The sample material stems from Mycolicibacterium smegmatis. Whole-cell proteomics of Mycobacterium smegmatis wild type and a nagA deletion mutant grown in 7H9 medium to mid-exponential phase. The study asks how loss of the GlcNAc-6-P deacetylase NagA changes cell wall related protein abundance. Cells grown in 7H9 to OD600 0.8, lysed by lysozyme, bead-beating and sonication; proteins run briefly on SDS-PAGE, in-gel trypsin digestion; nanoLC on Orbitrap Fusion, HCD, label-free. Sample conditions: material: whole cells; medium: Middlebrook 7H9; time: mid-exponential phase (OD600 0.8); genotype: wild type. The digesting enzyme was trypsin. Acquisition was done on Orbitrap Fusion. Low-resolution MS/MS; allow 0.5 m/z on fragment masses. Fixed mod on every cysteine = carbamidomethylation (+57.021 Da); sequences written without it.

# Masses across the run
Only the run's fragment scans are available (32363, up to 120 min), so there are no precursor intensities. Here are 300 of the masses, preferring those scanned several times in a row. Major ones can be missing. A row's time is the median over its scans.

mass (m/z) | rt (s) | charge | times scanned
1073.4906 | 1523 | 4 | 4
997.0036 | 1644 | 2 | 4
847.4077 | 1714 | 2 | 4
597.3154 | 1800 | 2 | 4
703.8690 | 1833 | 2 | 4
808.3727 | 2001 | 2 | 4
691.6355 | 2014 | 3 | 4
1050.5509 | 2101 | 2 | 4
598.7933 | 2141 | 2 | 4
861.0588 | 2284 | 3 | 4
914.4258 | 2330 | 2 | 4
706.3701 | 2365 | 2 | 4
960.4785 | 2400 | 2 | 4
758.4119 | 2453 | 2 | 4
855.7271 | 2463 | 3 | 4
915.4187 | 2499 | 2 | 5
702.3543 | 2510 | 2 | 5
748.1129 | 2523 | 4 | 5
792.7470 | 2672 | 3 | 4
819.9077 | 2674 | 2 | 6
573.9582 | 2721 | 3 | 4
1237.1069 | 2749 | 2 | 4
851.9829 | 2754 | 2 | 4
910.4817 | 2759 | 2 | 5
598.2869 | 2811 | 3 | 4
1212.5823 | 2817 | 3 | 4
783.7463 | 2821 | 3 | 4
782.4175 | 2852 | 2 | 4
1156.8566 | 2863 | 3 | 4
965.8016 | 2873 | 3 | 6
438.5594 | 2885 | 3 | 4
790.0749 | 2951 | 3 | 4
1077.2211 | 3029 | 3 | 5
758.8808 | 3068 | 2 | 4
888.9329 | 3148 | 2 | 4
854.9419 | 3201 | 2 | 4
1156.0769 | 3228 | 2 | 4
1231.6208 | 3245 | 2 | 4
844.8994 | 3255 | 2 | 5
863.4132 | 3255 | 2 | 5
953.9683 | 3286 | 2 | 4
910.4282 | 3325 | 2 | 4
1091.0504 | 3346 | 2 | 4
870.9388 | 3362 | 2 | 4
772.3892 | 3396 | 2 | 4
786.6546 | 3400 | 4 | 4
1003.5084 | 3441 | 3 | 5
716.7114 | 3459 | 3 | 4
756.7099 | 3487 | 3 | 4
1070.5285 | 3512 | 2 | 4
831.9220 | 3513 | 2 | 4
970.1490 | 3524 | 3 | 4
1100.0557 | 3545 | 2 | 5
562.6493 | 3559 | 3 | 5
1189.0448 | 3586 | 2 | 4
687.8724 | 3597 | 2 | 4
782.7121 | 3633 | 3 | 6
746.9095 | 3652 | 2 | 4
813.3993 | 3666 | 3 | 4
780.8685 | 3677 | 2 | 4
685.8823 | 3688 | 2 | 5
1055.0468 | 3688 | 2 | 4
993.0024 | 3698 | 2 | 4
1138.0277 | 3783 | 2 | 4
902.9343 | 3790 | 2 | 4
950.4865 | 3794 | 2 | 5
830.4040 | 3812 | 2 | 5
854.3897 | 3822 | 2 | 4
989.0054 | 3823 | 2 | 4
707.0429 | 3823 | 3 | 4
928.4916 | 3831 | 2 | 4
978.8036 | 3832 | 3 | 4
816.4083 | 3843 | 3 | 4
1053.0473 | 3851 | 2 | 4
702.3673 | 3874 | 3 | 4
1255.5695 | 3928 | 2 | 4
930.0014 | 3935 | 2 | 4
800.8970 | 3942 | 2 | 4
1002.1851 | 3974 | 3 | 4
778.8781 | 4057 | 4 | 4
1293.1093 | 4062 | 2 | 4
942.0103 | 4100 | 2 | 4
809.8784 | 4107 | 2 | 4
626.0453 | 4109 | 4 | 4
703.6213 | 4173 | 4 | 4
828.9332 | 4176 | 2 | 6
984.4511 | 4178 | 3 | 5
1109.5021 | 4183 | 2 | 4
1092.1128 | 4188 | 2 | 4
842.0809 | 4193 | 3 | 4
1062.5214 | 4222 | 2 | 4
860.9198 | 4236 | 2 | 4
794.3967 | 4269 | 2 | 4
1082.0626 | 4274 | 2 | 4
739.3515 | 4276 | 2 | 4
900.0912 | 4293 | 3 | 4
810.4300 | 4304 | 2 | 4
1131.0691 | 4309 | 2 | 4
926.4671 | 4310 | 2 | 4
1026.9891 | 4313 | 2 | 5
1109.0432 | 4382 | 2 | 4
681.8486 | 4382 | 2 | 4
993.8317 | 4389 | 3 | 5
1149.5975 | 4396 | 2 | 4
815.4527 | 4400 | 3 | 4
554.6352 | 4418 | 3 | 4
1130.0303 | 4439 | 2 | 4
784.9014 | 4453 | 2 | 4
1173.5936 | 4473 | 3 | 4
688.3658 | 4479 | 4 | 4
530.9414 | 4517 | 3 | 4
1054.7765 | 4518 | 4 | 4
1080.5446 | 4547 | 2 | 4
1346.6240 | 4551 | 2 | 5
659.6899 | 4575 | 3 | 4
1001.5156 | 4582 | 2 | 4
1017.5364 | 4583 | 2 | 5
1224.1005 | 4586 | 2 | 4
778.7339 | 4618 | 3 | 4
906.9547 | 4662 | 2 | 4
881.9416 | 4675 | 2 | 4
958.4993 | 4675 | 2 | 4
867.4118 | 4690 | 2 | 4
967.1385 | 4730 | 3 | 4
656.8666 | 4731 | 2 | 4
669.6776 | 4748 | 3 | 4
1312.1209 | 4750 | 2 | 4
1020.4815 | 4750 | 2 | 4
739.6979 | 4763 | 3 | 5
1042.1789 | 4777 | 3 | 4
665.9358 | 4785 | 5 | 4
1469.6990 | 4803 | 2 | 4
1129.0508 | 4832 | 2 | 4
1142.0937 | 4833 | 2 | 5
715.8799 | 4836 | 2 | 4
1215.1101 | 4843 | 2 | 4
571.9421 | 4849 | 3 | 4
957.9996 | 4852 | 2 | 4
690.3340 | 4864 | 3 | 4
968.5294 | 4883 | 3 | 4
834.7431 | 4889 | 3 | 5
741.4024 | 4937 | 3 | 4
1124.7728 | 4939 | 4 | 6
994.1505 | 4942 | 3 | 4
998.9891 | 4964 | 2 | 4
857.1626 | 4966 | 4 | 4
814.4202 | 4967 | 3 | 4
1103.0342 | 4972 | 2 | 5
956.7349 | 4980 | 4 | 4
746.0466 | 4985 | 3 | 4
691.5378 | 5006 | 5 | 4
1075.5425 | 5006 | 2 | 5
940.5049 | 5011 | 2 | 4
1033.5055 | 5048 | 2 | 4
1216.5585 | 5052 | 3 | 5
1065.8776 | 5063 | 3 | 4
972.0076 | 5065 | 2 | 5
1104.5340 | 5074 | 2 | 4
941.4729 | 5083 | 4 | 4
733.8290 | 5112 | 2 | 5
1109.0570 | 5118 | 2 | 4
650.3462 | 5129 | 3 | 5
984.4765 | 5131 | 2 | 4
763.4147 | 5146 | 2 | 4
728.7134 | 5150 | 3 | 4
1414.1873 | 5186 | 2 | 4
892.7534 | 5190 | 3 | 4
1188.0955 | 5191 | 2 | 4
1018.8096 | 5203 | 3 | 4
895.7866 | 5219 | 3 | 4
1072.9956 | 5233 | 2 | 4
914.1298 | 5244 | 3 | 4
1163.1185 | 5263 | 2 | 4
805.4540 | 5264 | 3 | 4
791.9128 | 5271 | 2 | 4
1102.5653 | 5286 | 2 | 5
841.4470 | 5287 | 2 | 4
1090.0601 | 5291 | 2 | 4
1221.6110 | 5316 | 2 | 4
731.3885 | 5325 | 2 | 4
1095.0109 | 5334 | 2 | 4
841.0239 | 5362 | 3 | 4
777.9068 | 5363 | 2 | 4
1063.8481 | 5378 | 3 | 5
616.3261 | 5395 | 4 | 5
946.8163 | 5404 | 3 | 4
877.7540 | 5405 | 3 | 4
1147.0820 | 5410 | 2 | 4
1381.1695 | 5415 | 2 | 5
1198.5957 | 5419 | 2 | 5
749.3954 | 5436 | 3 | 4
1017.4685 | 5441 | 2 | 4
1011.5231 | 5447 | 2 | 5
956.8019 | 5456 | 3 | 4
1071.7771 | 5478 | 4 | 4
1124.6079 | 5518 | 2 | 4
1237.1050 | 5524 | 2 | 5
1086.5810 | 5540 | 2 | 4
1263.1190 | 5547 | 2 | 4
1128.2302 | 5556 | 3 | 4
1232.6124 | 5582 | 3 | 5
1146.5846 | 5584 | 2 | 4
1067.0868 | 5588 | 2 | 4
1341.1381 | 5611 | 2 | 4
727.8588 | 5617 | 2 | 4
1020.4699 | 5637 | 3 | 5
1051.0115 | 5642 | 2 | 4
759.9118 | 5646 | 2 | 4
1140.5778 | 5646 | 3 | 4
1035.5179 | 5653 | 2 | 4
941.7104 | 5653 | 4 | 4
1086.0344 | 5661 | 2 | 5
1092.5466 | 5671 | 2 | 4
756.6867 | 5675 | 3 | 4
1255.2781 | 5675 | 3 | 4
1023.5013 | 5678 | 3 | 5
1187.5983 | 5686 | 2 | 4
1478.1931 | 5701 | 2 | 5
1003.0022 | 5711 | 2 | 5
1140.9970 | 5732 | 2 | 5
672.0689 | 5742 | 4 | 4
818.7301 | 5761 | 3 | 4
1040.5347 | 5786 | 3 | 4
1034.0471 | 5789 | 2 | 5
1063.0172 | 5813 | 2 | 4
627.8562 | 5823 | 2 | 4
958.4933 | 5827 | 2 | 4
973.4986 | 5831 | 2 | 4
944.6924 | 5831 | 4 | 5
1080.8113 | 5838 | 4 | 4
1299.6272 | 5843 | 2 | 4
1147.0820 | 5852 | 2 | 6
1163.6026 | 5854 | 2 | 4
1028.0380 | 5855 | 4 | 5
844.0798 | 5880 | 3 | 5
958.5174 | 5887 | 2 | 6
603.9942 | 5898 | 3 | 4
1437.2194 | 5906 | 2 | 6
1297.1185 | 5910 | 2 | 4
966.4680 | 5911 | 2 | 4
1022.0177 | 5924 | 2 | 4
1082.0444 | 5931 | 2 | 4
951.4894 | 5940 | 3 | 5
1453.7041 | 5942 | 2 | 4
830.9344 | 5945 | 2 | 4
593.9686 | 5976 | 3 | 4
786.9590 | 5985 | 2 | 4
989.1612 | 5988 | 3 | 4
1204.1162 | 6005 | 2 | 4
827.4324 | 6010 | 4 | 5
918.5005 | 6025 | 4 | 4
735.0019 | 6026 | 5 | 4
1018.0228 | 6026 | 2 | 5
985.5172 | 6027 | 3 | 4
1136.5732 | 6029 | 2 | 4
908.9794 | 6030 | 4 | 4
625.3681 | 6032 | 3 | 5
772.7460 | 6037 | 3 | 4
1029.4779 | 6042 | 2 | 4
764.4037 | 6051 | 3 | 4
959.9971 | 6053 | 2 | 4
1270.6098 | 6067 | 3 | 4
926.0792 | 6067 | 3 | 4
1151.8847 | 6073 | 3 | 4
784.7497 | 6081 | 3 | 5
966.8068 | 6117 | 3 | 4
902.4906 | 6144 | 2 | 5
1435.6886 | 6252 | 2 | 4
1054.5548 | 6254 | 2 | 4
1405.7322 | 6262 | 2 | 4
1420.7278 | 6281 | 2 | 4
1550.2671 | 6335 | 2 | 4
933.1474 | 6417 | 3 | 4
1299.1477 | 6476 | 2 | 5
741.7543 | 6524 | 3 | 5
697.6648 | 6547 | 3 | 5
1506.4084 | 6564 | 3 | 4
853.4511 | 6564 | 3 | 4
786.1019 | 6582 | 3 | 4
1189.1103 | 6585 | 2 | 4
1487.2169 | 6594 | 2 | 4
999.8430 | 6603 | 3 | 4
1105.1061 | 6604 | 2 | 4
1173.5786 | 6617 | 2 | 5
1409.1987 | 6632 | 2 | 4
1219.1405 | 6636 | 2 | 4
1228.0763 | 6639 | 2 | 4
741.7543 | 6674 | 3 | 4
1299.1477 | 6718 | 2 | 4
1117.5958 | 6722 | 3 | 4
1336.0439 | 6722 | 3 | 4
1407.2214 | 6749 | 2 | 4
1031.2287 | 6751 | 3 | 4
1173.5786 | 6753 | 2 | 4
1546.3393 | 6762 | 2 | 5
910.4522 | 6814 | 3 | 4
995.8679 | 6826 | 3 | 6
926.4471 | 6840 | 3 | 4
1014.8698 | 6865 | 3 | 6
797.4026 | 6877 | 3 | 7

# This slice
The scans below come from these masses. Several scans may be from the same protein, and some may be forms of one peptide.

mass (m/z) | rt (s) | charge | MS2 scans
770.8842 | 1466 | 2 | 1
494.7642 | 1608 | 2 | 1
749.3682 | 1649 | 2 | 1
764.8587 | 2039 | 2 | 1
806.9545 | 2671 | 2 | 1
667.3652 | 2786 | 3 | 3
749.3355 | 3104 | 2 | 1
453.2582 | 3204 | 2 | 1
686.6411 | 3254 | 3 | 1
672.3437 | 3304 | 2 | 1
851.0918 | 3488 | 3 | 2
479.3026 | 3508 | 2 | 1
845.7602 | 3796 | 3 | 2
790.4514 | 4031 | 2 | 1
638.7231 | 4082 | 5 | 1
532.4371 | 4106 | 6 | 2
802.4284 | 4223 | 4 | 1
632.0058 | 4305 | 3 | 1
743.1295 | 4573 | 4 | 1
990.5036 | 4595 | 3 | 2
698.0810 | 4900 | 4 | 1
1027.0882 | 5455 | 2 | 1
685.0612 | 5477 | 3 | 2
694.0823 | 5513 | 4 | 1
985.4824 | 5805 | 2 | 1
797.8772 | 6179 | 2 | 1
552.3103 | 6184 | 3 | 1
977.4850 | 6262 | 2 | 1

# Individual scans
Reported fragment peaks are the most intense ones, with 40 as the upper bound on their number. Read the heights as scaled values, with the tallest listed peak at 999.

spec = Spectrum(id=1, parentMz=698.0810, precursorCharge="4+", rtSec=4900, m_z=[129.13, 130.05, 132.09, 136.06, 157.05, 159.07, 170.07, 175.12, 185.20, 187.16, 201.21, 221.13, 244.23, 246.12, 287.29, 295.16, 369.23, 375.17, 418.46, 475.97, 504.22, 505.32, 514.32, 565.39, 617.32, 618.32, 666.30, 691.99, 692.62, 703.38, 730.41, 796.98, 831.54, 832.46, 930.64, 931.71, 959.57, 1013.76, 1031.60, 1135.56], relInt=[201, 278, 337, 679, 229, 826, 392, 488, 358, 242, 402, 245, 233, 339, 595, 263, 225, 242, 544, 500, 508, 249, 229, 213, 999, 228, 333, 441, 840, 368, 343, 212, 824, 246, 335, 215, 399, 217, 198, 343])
Candidate sequences: {"WSDIDM[Oxidation]YQHINHATMVTILEEAR": 0.65, "WSDIDMYQHINHATM[Oxidation]VTILEEAR": 0.25}
Too few site-determining ions to place the modification firmly.
Protein: Thioesterase (MSMEG_4698, A0R1C1)
What each peak is under the best match: y1 (175.12), y2 (246.12), y3 (375.17), y4 (504.22), y6 (730.41), y7 (831.54), y17²⁺ (1013.76), y1-H2O (157.05), b15²⁺ or y8 (930.64), imm(Y) (136.06), imm(W) (159.07), y7 isotope (832.46)

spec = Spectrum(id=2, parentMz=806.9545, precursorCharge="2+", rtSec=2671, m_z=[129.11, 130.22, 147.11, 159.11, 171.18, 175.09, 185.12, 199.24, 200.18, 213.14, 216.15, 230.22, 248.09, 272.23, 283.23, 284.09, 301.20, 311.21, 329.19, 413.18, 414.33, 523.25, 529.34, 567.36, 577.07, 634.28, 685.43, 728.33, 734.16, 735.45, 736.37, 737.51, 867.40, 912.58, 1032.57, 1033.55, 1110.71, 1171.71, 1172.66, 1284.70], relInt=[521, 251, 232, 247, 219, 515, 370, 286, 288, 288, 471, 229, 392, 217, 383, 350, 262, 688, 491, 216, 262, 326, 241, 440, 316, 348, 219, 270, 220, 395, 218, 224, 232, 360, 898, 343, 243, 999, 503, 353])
Candidate sequences: {"GGTLLGSDARPLGAVTK": 0.99}
Protein: Lipid II isoglutaminyl synthase (glutamine-hydrolyzing) subunit GatD (gatD, A0R5Q8)
What each peak is: y1 (147.11), y2 (248.09), y7 (685.43), y9 (912.58), y12 (1171.71), y13 (1284.70), b3 (216.15), b4 (329.19), b16²⁺ (734.16), y1-H2O (129.11), y2-H2O (230.22), b4-H2O (311.21), a4 (301.20), a5 (414.33), a12 (1110.71), y12 isotope (1172.66)

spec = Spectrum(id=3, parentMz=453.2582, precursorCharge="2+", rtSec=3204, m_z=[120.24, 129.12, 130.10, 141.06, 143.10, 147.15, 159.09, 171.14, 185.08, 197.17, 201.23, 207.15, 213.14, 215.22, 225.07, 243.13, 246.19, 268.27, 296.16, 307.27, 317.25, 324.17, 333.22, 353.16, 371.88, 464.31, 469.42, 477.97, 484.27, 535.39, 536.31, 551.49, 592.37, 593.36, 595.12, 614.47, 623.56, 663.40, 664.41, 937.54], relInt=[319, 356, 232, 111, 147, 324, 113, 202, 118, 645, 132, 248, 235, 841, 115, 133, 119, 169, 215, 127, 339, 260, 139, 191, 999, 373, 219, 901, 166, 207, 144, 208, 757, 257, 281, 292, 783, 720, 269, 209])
Candidate sequences: {"ELAGAFGLK": 0.99}
Protein: Luciferase-like domain-containing protein (MSMEI_0725, I7F6J0)
What each peak is: y1 (147.15), y3 (317.25), y4 (464.31), y5 (535.39), y5²⁺ (268.27), y6 (592.37), y7 (663.40), b2 (243.13), y1-H2O (129.12), b2-H2O (225.07), b3-H2O (296.16), b4-H2O (353.16), a2 (215.22), imm(F) (120.24), y6 isotope (593.36), y7 isotope (664.41)

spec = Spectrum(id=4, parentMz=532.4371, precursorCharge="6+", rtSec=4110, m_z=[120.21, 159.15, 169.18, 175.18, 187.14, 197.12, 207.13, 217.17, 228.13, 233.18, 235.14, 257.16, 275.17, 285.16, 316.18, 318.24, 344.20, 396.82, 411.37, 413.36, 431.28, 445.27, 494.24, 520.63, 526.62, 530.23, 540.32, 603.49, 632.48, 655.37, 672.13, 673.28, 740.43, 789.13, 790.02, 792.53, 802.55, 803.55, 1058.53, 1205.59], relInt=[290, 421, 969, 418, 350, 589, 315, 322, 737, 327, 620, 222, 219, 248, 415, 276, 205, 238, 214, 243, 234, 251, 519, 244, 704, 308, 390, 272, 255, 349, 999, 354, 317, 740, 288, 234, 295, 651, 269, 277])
Candidate sequences: {"VQLDTDVPVFSVVLTPHHFHEHDEHVR": 0.90}
Protein: 6,7-dimethyl-8-ribityllumazine synthase (ribH, A0R6M2)
What each peak is: y1 (175.18), y3 (411.37), y4 (540.32), y5 (655.37), y6 (792.53), y6²⁺ (396.82), y8 (1058.53), y9 (1205.59), y9²⁺ (603.49), y11²⁺ (740.43), y12²⁺ (789.13), b2 (228.13), y2-NH3 (257.16), imm(F) (120.21)

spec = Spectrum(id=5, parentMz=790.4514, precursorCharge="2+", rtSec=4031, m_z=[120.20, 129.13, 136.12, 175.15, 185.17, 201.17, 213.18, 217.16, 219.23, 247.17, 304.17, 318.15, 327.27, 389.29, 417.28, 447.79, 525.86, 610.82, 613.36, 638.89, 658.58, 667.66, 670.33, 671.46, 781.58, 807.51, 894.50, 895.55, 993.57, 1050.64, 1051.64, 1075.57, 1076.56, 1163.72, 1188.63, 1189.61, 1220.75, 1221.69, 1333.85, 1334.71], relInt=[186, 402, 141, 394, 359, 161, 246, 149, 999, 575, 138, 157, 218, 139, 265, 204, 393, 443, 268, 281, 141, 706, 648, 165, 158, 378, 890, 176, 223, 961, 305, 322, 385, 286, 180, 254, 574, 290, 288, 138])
Candidate sequences: {"FVLGLGVSHGPLVER": 0.99}
Protein: Luciferase-like domain-containing protein (MSMEI_0725, I7F6J0)
What each peak is: y1 (175.15), y2 (304.17), y5 (613.36), y6 (670.33), y7 (807.51), y8 (894.50), y8²⁺ (447.79), y9 (993.57), y10 (1050.64), y10²⁺ (525.86), y11 (1163.72), y12 (1220.75), y12²⁺ (610.82), y13 (1333.85), y13²⁺ (667.66), b2 (247.17), b4 (417.28), b13²⁺ (638.89), a2 (219.23), a4 (389.29), parent-H2O²⁺ (781.58), y6 isotope (671.46), y8 isotope (895.55), y10 isotope (1051.64), y12 isotope (1221.69), y13 isotope (1334.71)

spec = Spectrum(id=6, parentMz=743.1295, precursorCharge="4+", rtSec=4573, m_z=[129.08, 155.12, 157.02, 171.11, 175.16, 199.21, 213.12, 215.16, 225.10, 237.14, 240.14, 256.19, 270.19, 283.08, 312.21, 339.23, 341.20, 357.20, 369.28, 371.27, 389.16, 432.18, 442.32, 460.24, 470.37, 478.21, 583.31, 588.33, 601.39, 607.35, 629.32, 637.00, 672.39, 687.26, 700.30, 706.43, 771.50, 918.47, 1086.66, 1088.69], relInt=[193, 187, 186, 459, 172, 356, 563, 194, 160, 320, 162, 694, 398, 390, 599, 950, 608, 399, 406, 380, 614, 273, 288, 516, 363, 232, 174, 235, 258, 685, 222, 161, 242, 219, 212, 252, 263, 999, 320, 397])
Candidate sequences: {"EILGEDKWIVSEQAVAVGGDDADQLRR": 0.50}
Protein: Luciferase-like domain-containing protein (MSMEI_0725, I7F6J0), if the peptide is right
What each peak is: y1 (175.16), y5 (687.26), y11²⁺ (601.39), y12²⁺ (637.00), b12²⁺ (700.30), y1-H2O (157.02), b2-H2O (225.10), a2 (215.16), a6 or y18³⁺ (629.32)

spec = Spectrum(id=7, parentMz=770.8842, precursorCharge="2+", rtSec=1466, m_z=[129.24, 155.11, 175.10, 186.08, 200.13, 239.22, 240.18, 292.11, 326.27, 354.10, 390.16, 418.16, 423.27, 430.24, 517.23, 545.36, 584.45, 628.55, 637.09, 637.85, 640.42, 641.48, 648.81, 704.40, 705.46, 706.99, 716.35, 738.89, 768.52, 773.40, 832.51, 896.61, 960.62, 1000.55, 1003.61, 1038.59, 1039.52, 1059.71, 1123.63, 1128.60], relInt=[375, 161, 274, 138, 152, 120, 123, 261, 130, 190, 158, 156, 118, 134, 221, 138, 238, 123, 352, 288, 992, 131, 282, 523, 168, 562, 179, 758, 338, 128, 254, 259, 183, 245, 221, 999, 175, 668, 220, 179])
Candidate sequences: {"GM[Oxidation]GGVYQKPLATM[Oxidation]R": 0.99}
Protein: Luciferase-like domain-containing protein (MSMEI_0725, I7F6J0)
What each peak is: y1 (175.10), y3 (423.27), y6 (704.40), y7 (832.51), y8 (960.62), y9 (1123.63), y11²⁺ (640.42), b5 (418.16), a5 (390.16), y6 isotope (705.46)

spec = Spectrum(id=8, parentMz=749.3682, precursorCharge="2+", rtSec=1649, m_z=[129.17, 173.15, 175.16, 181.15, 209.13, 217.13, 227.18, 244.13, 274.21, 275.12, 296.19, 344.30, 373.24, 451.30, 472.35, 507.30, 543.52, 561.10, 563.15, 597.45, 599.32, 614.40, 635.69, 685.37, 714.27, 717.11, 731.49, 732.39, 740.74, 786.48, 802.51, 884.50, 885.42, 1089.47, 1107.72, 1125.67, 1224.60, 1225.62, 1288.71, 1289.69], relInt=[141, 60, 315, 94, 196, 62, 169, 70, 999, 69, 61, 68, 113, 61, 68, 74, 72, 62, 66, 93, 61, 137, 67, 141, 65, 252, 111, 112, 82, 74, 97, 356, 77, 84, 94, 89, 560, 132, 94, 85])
Candidate sequences: {"SREPELGDQPDVR": 0.99}
Protein: Saccharopine dehydrogenase (MSMEG_4632, A0R157)
What each peak is: y1 (175.16), y2 (274.21), y5 (614.40), y7 (786.48), y10 (1125.67), b2 (244.13), b3 (373.24), b5 (599.32), b8 (884.50), b11 (1224.60), y5-NH3 (597.45), b2-NH3 (227.18), parent-H2O²⁺ (740.74), b8 isotope (885.42), b11 isotope (1225.62)

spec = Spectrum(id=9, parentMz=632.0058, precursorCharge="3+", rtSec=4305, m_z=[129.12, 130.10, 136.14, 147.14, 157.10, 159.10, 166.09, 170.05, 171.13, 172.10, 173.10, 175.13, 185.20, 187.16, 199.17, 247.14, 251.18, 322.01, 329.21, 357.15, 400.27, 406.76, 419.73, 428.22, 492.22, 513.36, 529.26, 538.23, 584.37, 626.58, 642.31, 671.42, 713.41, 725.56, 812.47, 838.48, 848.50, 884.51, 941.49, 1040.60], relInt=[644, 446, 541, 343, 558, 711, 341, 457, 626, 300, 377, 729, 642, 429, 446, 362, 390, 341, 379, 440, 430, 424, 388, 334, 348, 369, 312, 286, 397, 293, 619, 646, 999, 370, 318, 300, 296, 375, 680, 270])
Candidate sequences: {"KGAEAANAVAATLELHASLG": 0.90}
Protein: 6,7-dimethyl-8-ribityllumazine synthase (ribH, A0R6M2)
What each peak is: b3²⁺ (129.12), b7 (642.31), b7²⁺ (322.01), b8 (713.41), b8²⁺ (357.15), b9 (812.47), b9²⁺ (406.76), y2-H2O (171.13)

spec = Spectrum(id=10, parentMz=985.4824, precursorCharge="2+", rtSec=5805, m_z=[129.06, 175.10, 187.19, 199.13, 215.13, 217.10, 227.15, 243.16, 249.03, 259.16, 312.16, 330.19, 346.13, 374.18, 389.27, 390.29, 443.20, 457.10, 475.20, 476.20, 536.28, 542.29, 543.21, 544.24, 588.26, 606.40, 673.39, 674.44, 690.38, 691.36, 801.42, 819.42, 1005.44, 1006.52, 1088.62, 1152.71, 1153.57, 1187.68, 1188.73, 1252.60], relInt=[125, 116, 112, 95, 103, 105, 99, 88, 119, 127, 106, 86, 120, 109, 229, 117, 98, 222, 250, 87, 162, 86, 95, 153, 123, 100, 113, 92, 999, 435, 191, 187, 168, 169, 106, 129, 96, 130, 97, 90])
Candidate sequences: {"EFDTLLVM[Oxidation]SVEPGFGGQK": 0.90}
Protein: Ribulose-phosphate 3-epimerase (rpe, A0QWU4)
What each peak is: y4 (389.27), y5 (536.28), y7 (690.38), y8 (819.42), y10 (1005.44), b5 (606.40), y7-NH3 (673.39), b2-H2O (259.16), b3-H2O (374.18), b4-H2O (475.20), b5-H2O (588.26), a2 (249.03), a11 (1252.60), y8-H2O or b7-NH3 (801.42), b4-H2O isotope (476.20), y7 isotope (691.36)

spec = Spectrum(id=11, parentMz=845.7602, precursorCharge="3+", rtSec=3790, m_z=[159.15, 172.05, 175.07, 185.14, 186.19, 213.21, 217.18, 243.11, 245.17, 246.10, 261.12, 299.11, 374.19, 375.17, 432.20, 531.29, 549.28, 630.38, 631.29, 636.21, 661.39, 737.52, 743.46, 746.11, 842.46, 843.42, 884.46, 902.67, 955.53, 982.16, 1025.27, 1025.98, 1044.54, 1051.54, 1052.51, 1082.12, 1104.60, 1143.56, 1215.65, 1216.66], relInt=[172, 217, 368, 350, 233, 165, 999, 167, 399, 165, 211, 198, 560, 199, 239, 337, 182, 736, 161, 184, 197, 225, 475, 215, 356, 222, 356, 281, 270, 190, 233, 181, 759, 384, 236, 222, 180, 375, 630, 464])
Candidate sequences: {"MIELSGTHADGAHPYLVLPEQTR": 0.99}
Protein: Luciferase-like domain-containing protein (MSMEI_0725, I7F6J0)
What each peak is: y1 (175.07), y5 (630.38), y6 (743.46), y7 (842.46), y8 (955.53), y10 (1215.65), y16²⁺ (902.67), y19²⁺ (1025.27), b2 (245.17), b3 (374.19), a2 (217.18), b3 isotope (375.17), y7 isotope (843.42), y10 isotope (1216.66)

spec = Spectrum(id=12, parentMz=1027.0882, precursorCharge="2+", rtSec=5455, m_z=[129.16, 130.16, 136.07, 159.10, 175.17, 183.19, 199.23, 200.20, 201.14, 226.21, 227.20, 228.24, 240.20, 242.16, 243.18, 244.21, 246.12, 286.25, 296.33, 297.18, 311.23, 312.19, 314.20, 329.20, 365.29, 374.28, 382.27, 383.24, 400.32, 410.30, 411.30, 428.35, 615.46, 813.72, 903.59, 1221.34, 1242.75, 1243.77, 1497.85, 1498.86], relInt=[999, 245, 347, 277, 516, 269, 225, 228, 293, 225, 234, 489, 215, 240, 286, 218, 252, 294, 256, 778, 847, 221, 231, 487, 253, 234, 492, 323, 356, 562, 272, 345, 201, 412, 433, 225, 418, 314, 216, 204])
Candidate sequences: {"AGLSVKPGTPLEPYLEILR": 0.90}
Protein: Ribulose-phosphate 3-epimerase (rpe, A0QWU4)
What each peak is: y1 (175.17), y7 (903.59), y10 (1242.75), y13 (1497.85), y14²⁺ (813.72), b2 (129.16), b3 (242.16), b4 (329.20), b5 (428.35), b4-H2O (311.23), b5-H2O (410.30), a5 (400.32), imm(Y) (136.07), y10 isotope (1243.77), y13 isotope (1498.86)

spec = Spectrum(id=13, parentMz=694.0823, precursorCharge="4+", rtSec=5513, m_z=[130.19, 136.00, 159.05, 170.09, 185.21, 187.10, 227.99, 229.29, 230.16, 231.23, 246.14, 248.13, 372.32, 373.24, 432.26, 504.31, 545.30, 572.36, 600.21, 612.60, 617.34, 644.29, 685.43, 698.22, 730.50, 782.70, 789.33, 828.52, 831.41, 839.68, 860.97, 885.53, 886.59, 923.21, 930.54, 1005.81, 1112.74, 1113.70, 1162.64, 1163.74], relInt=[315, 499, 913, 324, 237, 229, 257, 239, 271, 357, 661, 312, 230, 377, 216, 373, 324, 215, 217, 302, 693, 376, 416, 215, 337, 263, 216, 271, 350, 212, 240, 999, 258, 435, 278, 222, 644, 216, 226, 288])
Candidate sequences: {"WSDIDMYQHINHATMVTILEEAR": 0.90}
Protein: Thioesterase (MSMEG_4698, A0R1C1)
What each peak is: y2 (246.14), y4 (504.31), y6 (730.50), y7 (831.41), y8 (930.54), y10 (1162.64), y5-NH3 or b5-NH3 (600.21), y5 or b5 (617.34), imm(Y) (136.00), imm(W) (159.05)

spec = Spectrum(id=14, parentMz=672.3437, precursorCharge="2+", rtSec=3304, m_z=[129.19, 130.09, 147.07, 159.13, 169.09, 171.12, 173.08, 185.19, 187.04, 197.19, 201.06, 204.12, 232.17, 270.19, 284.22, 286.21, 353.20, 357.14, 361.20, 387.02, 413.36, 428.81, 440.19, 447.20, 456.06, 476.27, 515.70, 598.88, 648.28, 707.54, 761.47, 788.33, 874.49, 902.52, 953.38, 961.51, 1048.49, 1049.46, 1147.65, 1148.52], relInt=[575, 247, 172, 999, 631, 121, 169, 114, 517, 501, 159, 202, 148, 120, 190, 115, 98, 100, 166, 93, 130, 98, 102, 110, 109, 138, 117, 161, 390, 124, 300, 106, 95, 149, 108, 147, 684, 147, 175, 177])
Candidate sequences: {"VPVSSLLGDDEGR": 0.99}
Protein: Acyl-CoA dehydrogenase FadE3 (fadE3, I7FI16)
What each peak is: y2 (232.17), y3 (361.20), y4 (476.27), y6 (648.28), y7 (761.47), y8 (874.49), y9 (961.51), y10 (1048.49), y11 (1147.65), b2 (197.19), y8-H2O²⁺ (428.81), a2 (169.09), y10 isotope (1049.46)

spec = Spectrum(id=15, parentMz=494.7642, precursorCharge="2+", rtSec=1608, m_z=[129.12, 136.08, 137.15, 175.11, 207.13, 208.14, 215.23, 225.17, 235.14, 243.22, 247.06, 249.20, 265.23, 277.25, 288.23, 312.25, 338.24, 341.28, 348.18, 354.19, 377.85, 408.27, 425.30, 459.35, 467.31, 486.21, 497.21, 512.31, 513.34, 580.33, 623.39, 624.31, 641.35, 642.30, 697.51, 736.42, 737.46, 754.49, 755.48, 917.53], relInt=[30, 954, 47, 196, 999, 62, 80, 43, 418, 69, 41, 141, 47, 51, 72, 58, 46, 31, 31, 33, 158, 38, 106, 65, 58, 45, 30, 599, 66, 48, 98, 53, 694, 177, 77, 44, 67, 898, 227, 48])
Candidate sequences: {"AYLESHLR": 0.99}
Protein: Thioesterase (MSMEG_4698, A0R1C1)
What each peak is: y1 (175.11), y2 (288.23), y3 (425.30), y4 (512.31), y5 (641.35), y6 (754.49), y6²⁺ (377.85), y7 (917.53), b2 (235.14), b3 (348.18), y3-NH3 (408.27), y5-H2O (623.39), y6-H2O (736.42), y6-NH3 (737.46), a2 (207.13), imm(Y) (136.08), y4 isotope (513.34), y5 isotope (642.30), y6 isotope (755.48)

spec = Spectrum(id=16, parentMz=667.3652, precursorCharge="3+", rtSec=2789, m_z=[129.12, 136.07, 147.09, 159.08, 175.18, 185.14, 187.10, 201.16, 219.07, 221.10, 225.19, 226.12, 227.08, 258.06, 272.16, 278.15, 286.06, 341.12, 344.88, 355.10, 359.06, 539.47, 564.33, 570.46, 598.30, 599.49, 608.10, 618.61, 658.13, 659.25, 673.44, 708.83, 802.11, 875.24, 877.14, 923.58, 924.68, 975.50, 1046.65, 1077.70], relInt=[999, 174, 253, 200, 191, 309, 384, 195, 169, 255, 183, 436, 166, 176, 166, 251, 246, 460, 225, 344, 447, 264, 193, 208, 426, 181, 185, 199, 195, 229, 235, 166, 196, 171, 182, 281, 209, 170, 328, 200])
Candidate sequences: {"SRPQEPPTLAPSVEVAPKP": 0.60}
Protein: Cell wall synthesis protein CwsA (cwsA, A0QNF5), if the peptide is right
What each peak is: y9 (923.58), b5 (598.30), b10 (1077.70), b10²⁺ (539.47), y2-H2O or b2-H2O (226.12), y3 or b3 (341.12), b5 isotope (599.49), y9 isotope (924.68)

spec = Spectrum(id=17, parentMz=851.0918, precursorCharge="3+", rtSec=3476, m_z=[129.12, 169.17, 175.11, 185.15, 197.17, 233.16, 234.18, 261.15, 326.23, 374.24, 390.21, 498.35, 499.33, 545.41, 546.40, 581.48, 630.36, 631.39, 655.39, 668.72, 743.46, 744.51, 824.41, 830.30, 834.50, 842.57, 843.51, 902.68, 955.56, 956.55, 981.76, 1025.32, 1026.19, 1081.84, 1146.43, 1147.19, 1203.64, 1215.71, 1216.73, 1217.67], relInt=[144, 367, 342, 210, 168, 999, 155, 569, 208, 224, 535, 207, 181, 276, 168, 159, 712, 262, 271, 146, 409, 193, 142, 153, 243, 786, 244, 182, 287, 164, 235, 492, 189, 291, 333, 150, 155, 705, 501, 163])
Relative to scan 11, this peptide measures about 15.99 Da heavier. The peaks in common include that scan's y1, y5, y6, y7, y8, y10, y16²⁺ and y19²⁺. Moved by the same mass: scan 11's b2 to 261.15, b3 to 390.21.
Candidate sequences: {"M[Oxidation]IELSGTHADGAHPYLVLPEQTR": 0.99}
Protein: Luciferase-like domain-containing protein (MSMEI_0725, I7F6J0)
What each peak is: y1 (175.11), y5 (630.36), y6 (743.46), y7 (842.57), y8 (955.56), y10 (1215.71), y16²⁺ (902.68), y18²⁺ (981.76), y19²⁺ (1025.32), y20²⁺ (1081.84), y21²⁺ (1146.43), b2 (261.15), b3 (390.21), y7-H2O (824.41), a2 (233.16), y5 isotope (631.39), y6 isotope (744.51), y7 isotope (843.51), y10 isotope (1216.73)

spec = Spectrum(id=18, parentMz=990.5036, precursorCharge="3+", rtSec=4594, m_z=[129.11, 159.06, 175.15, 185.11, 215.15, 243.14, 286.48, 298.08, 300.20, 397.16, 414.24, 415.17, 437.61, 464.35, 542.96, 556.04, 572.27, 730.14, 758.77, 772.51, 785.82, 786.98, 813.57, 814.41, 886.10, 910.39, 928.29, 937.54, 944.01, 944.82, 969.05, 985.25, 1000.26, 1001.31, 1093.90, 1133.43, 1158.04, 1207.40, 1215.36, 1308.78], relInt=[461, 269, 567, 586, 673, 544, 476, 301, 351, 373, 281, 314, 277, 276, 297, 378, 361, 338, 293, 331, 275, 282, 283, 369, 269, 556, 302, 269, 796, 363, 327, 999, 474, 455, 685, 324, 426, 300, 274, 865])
Candidate sequences: {"EILGEDKWIVSEQAVAVGGDDADQLRR": 0.90}
Protein: Luciferase-like domain-containing protein (MSMEI_0725, I7F6J0)
What each peak is: y1 (175.15), y4 (572.27), y7²⁺ (437.61), y15²⁺ (785.82), y19²⁺ (1000.26), b2 (243.14), b9²⁺ (542.96), a2 (215.15), imm(W) (159.06)

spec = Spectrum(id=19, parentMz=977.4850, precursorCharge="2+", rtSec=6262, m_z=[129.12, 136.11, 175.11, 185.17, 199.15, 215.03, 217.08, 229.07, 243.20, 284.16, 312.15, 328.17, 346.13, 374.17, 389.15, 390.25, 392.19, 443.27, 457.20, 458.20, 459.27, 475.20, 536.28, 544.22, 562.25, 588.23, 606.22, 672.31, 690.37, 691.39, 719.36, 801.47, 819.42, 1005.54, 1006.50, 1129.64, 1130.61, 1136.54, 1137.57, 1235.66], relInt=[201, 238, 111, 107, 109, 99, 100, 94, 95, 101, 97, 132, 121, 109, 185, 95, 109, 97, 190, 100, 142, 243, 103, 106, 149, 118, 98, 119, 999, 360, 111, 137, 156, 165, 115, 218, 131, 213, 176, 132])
Compared with scan 10, the neutral mass is about 15.99 Da lighter. Recurring here: that scan's b5, y4, y5, y7, y8 and y10.
Candidate sequences: {"EFDTLLVMSVEPGFGGQK": 0.99}
Protein: Ribulose-phosphate 3-epimerase (rpe, A0QWU4)
What each peak is: y4 (389.15), y5 (536.28), y7 (690.37), y8 (819.42), y10 (1005.54), y11 (1136.54), y12 (1235.66), b3 (392.19), b5 (606.22), b6 (719.36), y1-H2O (129.12), y7-H2O (672.31), b3-H2O (374.17), b4-H2O (475.20), b5-H2O (588.23), y8-H2O or b7-NH3 (801.47), y7 isotope (691.39), y10 isotope (1006.50), y11 isotope (1137.57)

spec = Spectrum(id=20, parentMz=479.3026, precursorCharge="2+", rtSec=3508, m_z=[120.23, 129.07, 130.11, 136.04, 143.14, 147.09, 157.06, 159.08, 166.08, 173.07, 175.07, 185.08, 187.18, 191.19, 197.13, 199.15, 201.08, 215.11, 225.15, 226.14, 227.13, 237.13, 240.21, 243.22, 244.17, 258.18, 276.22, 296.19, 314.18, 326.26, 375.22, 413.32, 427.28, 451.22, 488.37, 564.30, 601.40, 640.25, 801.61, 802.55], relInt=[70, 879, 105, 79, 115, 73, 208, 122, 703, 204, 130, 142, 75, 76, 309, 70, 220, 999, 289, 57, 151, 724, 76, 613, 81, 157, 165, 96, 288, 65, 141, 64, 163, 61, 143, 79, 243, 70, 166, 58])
Candidate sequences: {"GVSILLVEK": 0.99}
Protein: Acyl-CoA dehydrogenase FadE3 (fadE3, I7FI16)
What each peak is: y1 (147.09), y2 (276.22), y3 (375.22), y4 (488.37), y5 (601.40), y7 (801.61), b2 (157.06), b3 (244.17), y2-H2O (258.18), b3-NH3 (227.13), a2 (129.07), y7 isotope (802.55)

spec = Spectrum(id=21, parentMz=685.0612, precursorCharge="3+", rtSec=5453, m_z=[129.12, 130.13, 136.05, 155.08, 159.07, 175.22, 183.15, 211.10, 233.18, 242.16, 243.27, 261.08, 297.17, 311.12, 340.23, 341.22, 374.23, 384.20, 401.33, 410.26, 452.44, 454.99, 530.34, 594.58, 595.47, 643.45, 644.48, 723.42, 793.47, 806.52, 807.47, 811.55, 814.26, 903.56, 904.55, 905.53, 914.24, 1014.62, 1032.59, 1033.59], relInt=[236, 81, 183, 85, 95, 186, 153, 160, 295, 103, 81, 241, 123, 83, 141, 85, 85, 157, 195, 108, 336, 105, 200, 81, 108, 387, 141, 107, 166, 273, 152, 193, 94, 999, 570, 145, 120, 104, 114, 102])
Same neutral mass as scan 12, at another charge and at about the same time. The peaks in common include scan 12's b2, b3, y1 and y7.
Candidate sequences: {"AGLSVKPGTPLEPYLEILR": 0.99}
Protein: Ribulose-phosphate 3-epimerase (rpe, A0QWU4)
What each peak is: y1 (175.22), y3 (401.33), y4 (530.34), y5 (643.45), y6 (806.52), y7 (903.56), y7²⁺ (452.44), y8 (1032.59), b2 (129.12), b3 (242.16), b9 (811.55), b10²⁺ (454.99), y8-H2O (1014.62), b4-H2O (311.12), b5-H2O (410.26), b9-H2O (793.47), imm(Y) (136.05), y5 isotope (644.48), y6 isotope (807.47), y7 isotope (904.55)

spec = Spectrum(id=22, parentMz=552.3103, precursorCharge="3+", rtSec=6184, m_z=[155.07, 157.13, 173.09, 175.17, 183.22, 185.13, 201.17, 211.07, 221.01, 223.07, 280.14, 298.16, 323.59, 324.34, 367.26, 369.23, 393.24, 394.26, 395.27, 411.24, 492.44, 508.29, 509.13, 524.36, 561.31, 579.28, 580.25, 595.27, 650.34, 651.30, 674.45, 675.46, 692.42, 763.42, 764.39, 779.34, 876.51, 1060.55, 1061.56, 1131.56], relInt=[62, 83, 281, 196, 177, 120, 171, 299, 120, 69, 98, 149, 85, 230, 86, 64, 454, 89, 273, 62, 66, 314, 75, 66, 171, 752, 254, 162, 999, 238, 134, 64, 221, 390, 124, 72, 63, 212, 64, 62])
Candidate sequences: {"AEPLIAPSILAADFAR": 0.99}
Protein: Ribulose-phosphate 3-epimerase (rpe, A0QWU4)
What each peak is: y1 (175.17), y3 (393.24), y4 (508.29), y5 (579.28), y6 (650.34), y7 (763.42), y8 (876.51), y10 (1060.55), y11 (1131.56), b2 (201.17), b3 (298.16), b4 (411.24), b5 (524.36), b6 (595.27), b7 (692.42), b8 (779.34), y1-H2O (157.13), y5-H2O (561.31), b3-H2O (280.14), b7-H2O (674.45), a2 (173.09), y3 isotope (394.26), y4 isotope (509.13), y5 isotope (580.25), y6 isotope (651.30), b7-H2O isotope (675.46), y7 isotope (764.39), y10 isotope (1061.56)

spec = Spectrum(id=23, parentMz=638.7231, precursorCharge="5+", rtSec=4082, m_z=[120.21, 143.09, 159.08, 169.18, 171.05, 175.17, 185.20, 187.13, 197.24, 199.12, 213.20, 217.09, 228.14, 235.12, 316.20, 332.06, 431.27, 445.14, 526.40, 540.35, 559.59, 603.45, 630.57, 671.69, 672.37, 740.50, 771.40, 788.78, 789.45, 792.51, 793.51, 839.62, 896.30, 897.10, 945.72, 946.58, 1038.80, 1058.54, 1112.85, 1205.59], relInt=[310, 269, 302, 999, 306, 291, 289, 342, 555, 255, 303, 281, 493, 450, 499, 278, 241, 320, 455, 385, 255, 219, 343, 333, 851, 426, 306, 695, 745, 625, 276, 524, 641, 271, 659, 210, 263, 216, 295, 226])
Same neutral mass as scan 4, at another charge and at about the same time. Recurring here: that scan's b2, y1, y4, y6, y8, y9, y9²⁺ and y11²⁺.
Candidate sequences: {"VQLDTDVPVFSVVLTPHHFHEHDEHVR": 0.99}
Protein: 6,7-dimethyl-8-ribityllumazine synthase (ribH, A0R6M2)
What each peak is: y1 (175.17), y4 (540.35), y6 (792.51), y8 (1058.54), y9 (1205.59), y9²⁺ (603.45), y11²⁺ (740.50), y13²⁺ (839.62), y14²⁺ (896.30), y15²⁺ (945.72), y17²⁺ (1038.80), b2 (228.14), b6 (672.37), b7 (771.40), imm(F) (120.21), y6 isotope (793.51)

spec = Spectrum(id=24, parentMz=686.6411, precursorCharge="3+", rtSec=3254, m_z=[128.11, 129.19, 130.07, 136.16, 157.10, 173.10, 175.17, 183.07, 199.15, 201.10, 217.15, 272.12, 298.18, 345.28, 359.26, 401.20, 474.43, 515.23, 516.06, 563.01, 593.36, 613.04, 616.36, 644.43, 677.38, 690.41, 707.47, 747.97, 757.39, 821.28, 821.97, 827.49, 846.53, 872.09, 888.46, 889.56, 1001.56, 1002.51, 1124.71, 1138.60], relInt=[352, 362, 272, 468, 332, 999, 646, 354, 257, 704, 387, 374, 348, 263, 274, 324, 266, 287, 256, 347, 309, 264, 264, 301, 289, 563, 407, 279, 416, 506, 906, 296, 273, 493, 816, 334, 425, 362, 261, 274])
Candidate sequences: {"VTDTPMDCHLMIENPER": 0.99}
Protein: Ribulose-phosphate 3-epimerase (rpe, A0QWU4)
What each peak is: y1 (175.17), y3 (401.20), y4 (515.23), y5 (644.43), y6 (757.39), y7 (888.46), y8 (1001.56), y9 (1138.60), y11²⁺ (707.47), y13²⁺ (821.28), y14²⁺ (872.09), b2 (201.10), y1-H2O (157.10), b3-H2O (298.18), a2 (173.10), y7 isotope (889.56)

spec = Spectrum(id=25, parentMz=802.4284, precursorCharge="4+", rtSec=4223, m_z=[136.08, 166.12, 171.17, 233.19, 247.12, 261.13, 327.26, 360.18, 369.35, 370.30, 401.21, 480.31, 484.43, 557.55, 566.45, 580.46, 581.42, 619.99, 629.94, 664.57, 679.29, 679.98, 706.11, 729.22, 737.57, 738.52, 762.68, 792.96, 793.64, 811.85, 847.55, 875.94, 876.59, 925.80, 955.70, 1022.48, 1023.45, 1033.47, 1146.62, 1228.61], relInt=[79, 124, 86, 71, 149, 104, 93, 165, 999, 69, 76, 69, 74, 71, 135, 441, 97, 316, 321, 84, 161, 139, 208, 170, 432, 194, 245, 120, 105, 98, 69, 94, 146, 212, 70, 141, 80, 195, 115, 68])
Candidate sequences: {"AVTAHLDAGADHVVVQVLGDTPTSDPRPVLR": 0.90}
Protein: Luciferase-like domain-containing protein (MSMEI_0725, I7F6J0)
What each peak is: y4 (484.43), y6 (737.57), y11²⁺ (619.99), y13²⁺ (706.11), y14²⁺ (762.68), y15²⁺ (811.85), y16²⁺ (875.94), y17²⁺ (925.80), y27³⁺ (955.70), b2 (171.17), b5 (480.31), b11 (1022.48), b12²⁺ (580.46), b13²⁺ (629.94), b14²⁺ (679.29), b16²⁺ (792.96), y3-H2O or y6²⁺ (369.35), b15²⁺ or y20³⁺ (729.22), y6 isotope (738.52), b11 isotope (1023.45)

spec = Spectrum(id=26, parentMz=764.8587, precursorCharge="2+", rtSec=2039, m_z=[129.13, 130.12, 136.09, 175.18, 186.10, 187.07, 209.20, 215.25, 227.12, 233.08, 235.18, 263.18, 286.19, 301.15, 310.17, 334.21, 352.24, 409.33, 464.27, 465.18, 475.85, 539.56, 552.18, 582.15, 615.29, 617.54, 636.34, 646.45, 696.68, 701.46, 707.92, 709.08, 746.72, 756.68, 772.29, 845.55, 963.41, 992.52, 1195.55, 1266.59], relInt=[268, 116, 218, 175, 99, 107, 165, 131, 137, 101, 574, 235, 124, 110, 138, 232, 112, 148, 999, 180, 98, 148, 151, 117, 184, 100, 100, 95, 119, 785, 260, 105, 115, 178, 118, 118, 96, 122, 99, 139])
Candidate sequences: {"YVATMAQQGDPGYK": 0.90}
Protein: Saccharopine dehydrogenase (MSMEG_4632, A0R157)
What each peak is: y2 (310.17), y4 (464.27), y6 (636.34), y9 (963.41), y11 (1195.55), y12 (1266.59), b2 (263.18), b3 (334.21), y1-H2O (129.13), a2 (235.18), y4 isotope (465.18)

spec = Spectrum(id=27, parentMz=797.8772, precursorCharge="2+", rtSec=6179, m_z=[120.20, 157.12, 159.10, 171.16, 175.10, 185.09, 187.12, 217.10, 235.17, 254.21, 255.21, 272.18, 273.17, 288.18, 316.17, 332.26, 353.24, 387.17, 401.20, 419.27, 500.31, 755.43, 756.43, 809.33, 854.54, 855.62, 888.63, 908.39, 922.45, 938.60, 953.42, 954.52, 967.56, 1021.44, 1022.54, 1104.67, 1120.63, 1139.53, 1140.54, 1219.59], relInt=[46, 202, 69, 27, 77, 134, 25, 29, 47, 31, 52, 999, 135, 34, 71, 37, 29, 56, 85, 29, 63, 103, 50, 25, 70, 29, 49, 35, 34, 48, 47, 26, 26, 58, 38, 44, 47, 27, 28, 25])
Candidate sequences: {"IGVWWASDTWSMR": 0.90}
Protein: Luciferase-like domain-containing protein (MSMEI_0725, I7F6J0)
What each peak is: y1 (175.10), y8 (953.42), y9 (1139.53), b2 (171.16), y1-H2O (157.12), y2-H2O (288.18), imm(W) (159.10), y8 isotope (954.52)

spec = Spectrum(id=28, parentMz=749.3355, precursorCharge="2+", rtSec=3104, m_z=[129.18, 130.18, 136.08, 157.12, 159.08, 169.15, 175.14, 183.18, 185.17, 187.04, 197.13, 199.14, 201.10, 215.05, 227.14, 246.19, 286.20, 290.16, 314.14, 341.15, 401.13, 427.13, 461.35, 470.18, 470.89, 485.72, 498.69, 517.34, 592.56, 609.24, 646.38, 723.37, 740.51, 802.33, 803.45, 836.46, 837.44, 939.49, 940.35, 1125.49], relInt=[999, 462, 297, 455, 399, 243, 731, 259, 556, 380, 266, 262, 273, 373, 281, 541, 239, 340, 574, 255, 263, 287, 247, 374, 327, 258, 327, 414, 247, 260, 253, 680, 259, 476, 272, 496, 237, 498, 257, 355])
Candidate sequences: {"GVESCELNFTDAR": 0.99}
Protein: Acyl-CoA dehydrogenase FadE3 (fadE3, I7FI16)
What each peak is: y1 (175.14), y2 (246.19), y5 (609.24), y6 (723.37), y7 (836.46), y9 (1125.49), b2 (157.12), b3 (286.20), a2 (129.18), parent-H2O²⁺ (740.51), y7 isotope (837.44)

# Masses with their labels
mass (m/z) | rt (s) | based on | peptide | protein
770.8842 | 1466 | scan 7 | GM[Oxidation]GGVYQKPLATM[Oxidation]R | Luciferase-like domain-containing protein (I7F6J0)
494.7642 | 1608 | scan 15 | AYLESHLR | Thioesterase (A0R1C1)
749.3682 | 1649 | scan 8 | SREPELGDQPDVR | Saccharopine dehydrogenase (A0R157)
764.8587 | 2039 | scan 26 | YVATMAQQGDPGYK | Saccharopine dehydrogenase (A0R157)
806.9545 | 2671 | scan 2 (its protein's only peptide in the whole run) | GGTLLGSDARPLGAVTK | gatD (rests on one peptide)
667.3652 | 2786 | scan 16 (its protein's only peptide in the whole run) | SRPQEPPTLAPSVEVAPKP (uncertain) | cwsA, if the peptide is right (rests on one peptide)
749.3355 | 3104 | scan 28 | GVESCELNFTDAR | fadE3
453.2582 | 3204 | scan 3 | ELAGAFGLK | Luciferase-like domain-containing protein (I7F6J0)
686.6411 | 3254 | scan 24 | VTDTPMDCHLMIENPER | rpe
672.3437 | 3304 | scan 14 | VPVSSLLGDDEGR | fadE3
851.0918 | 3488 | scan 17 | M[Oxidation]IELSGTHADGAHPYLVLPEQTR | Luciferase-like domain-containing protein (I7F6J0)
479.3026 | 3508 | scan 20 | GVSILLVEK | fadE3
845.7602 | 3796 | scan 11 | MIELSGTHADGAHPYLVLPEQTR | Luciferase-like domain-containing protein (I7F6J0)
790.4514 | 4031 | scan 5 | FVLGLGVSHGPLVER | Luciferase-like domain-containing protein (I7F6J0)
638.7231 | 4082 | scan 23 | VQLDTDVPVFSVVLTPHHFHEHDEHVR | ribH
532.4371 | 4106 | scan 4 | VQLDTDVPVFSVVLTPHHFHEHDEHVR | ribH
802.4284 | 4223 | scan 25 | AVTAHLDAGADHVVVQVLGDTPTSDPRPVLR | Luciferase-like domain-containing protein (I7F6J0)
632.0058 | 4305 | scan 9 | KGAEAANAVAATLELHASLG | ribH
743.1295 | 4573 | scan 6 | EILGEDKWIVSEQAVAVGGDDADQLRR (uncertain) | Luciferase-like domain-containing protein (I7F6J0), if the peptide is right
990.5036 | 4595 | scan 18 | EILGEDKWIVSEQAVAVGGDDADQLRR | Luciferase-like domain-containing protein (I7F6J0)
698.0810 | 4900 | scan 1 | WSDIDM[Oxidation]YQHINHATMVTILEEAR (site uncertain) | Thioesterase (A0R1C1)
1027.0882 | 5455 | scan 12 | AGLSVKPGTPLEPYLEILR | rpe
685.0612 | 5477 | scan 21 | AGLSVKPGTPLEPYLEILR | rpe
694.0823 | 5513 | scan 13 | WSDIDMYQHINHATMVTILEEAR | Thioesterase (A0R1C1)
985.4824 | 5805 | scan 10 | EFDTLLVM[Oxidation]SVEPGFGGQK | rpe
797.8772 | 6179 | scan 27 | IGVWWASDTWSMR | Luciferase-like domain-containing protein (I7F6J0)
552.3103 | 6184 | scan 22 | AEPLIAPSILAADFAR | rpe
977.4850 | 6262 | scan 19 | EFDTLLVMSVEPGFGGQK | rpe

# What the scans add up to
- Scans 1, 13 and 15: 2 peptides of Thioesterase (MSMEG_4698, A0R1C1). These scans cover residues 11-33 and 128-135 of its 135 residues.
- Scans 3, 5, 7, 11, 17, 18, 25 and 27: 7 peptides of Luciferase-like domain-containing protein (MSMEI_0725, I7F6J0). These scans cover residues 15-27, 100-128, 159-181, 185-211 and 263-302 of its 302 residues. Scan 6 may belong here too.
- Scans 4, 9 and 23: 2 peptides of 6,7-dimethyl-8-ribityllumazine synthase (ribH, A0R6M2). These scans cover residues 96-122 and 131-150 of its 150 residues.
- Scans 8 and 26: 2 peptides of Saccharopine dehydrogenase (MSMEG_4632, A0R157). These scans cover residues 214-226 and 349-362 of its 416 residues.
- Scans 10, 12, 19, 21, 22 and 24: 4 peptides of Ribulose-phosphate 3-epimerase (rpe, A0QWU4). These scans cover residues 2-17, 57-73 and 110-146 of its 225 residues.
- Scans 14, 20 and 28: 3 peptides of Acyl-CoA dehydrogenase FadE3 (fadE3, I7FI16). These scans cover residues 179-187 and 204-229 of its 384 residues.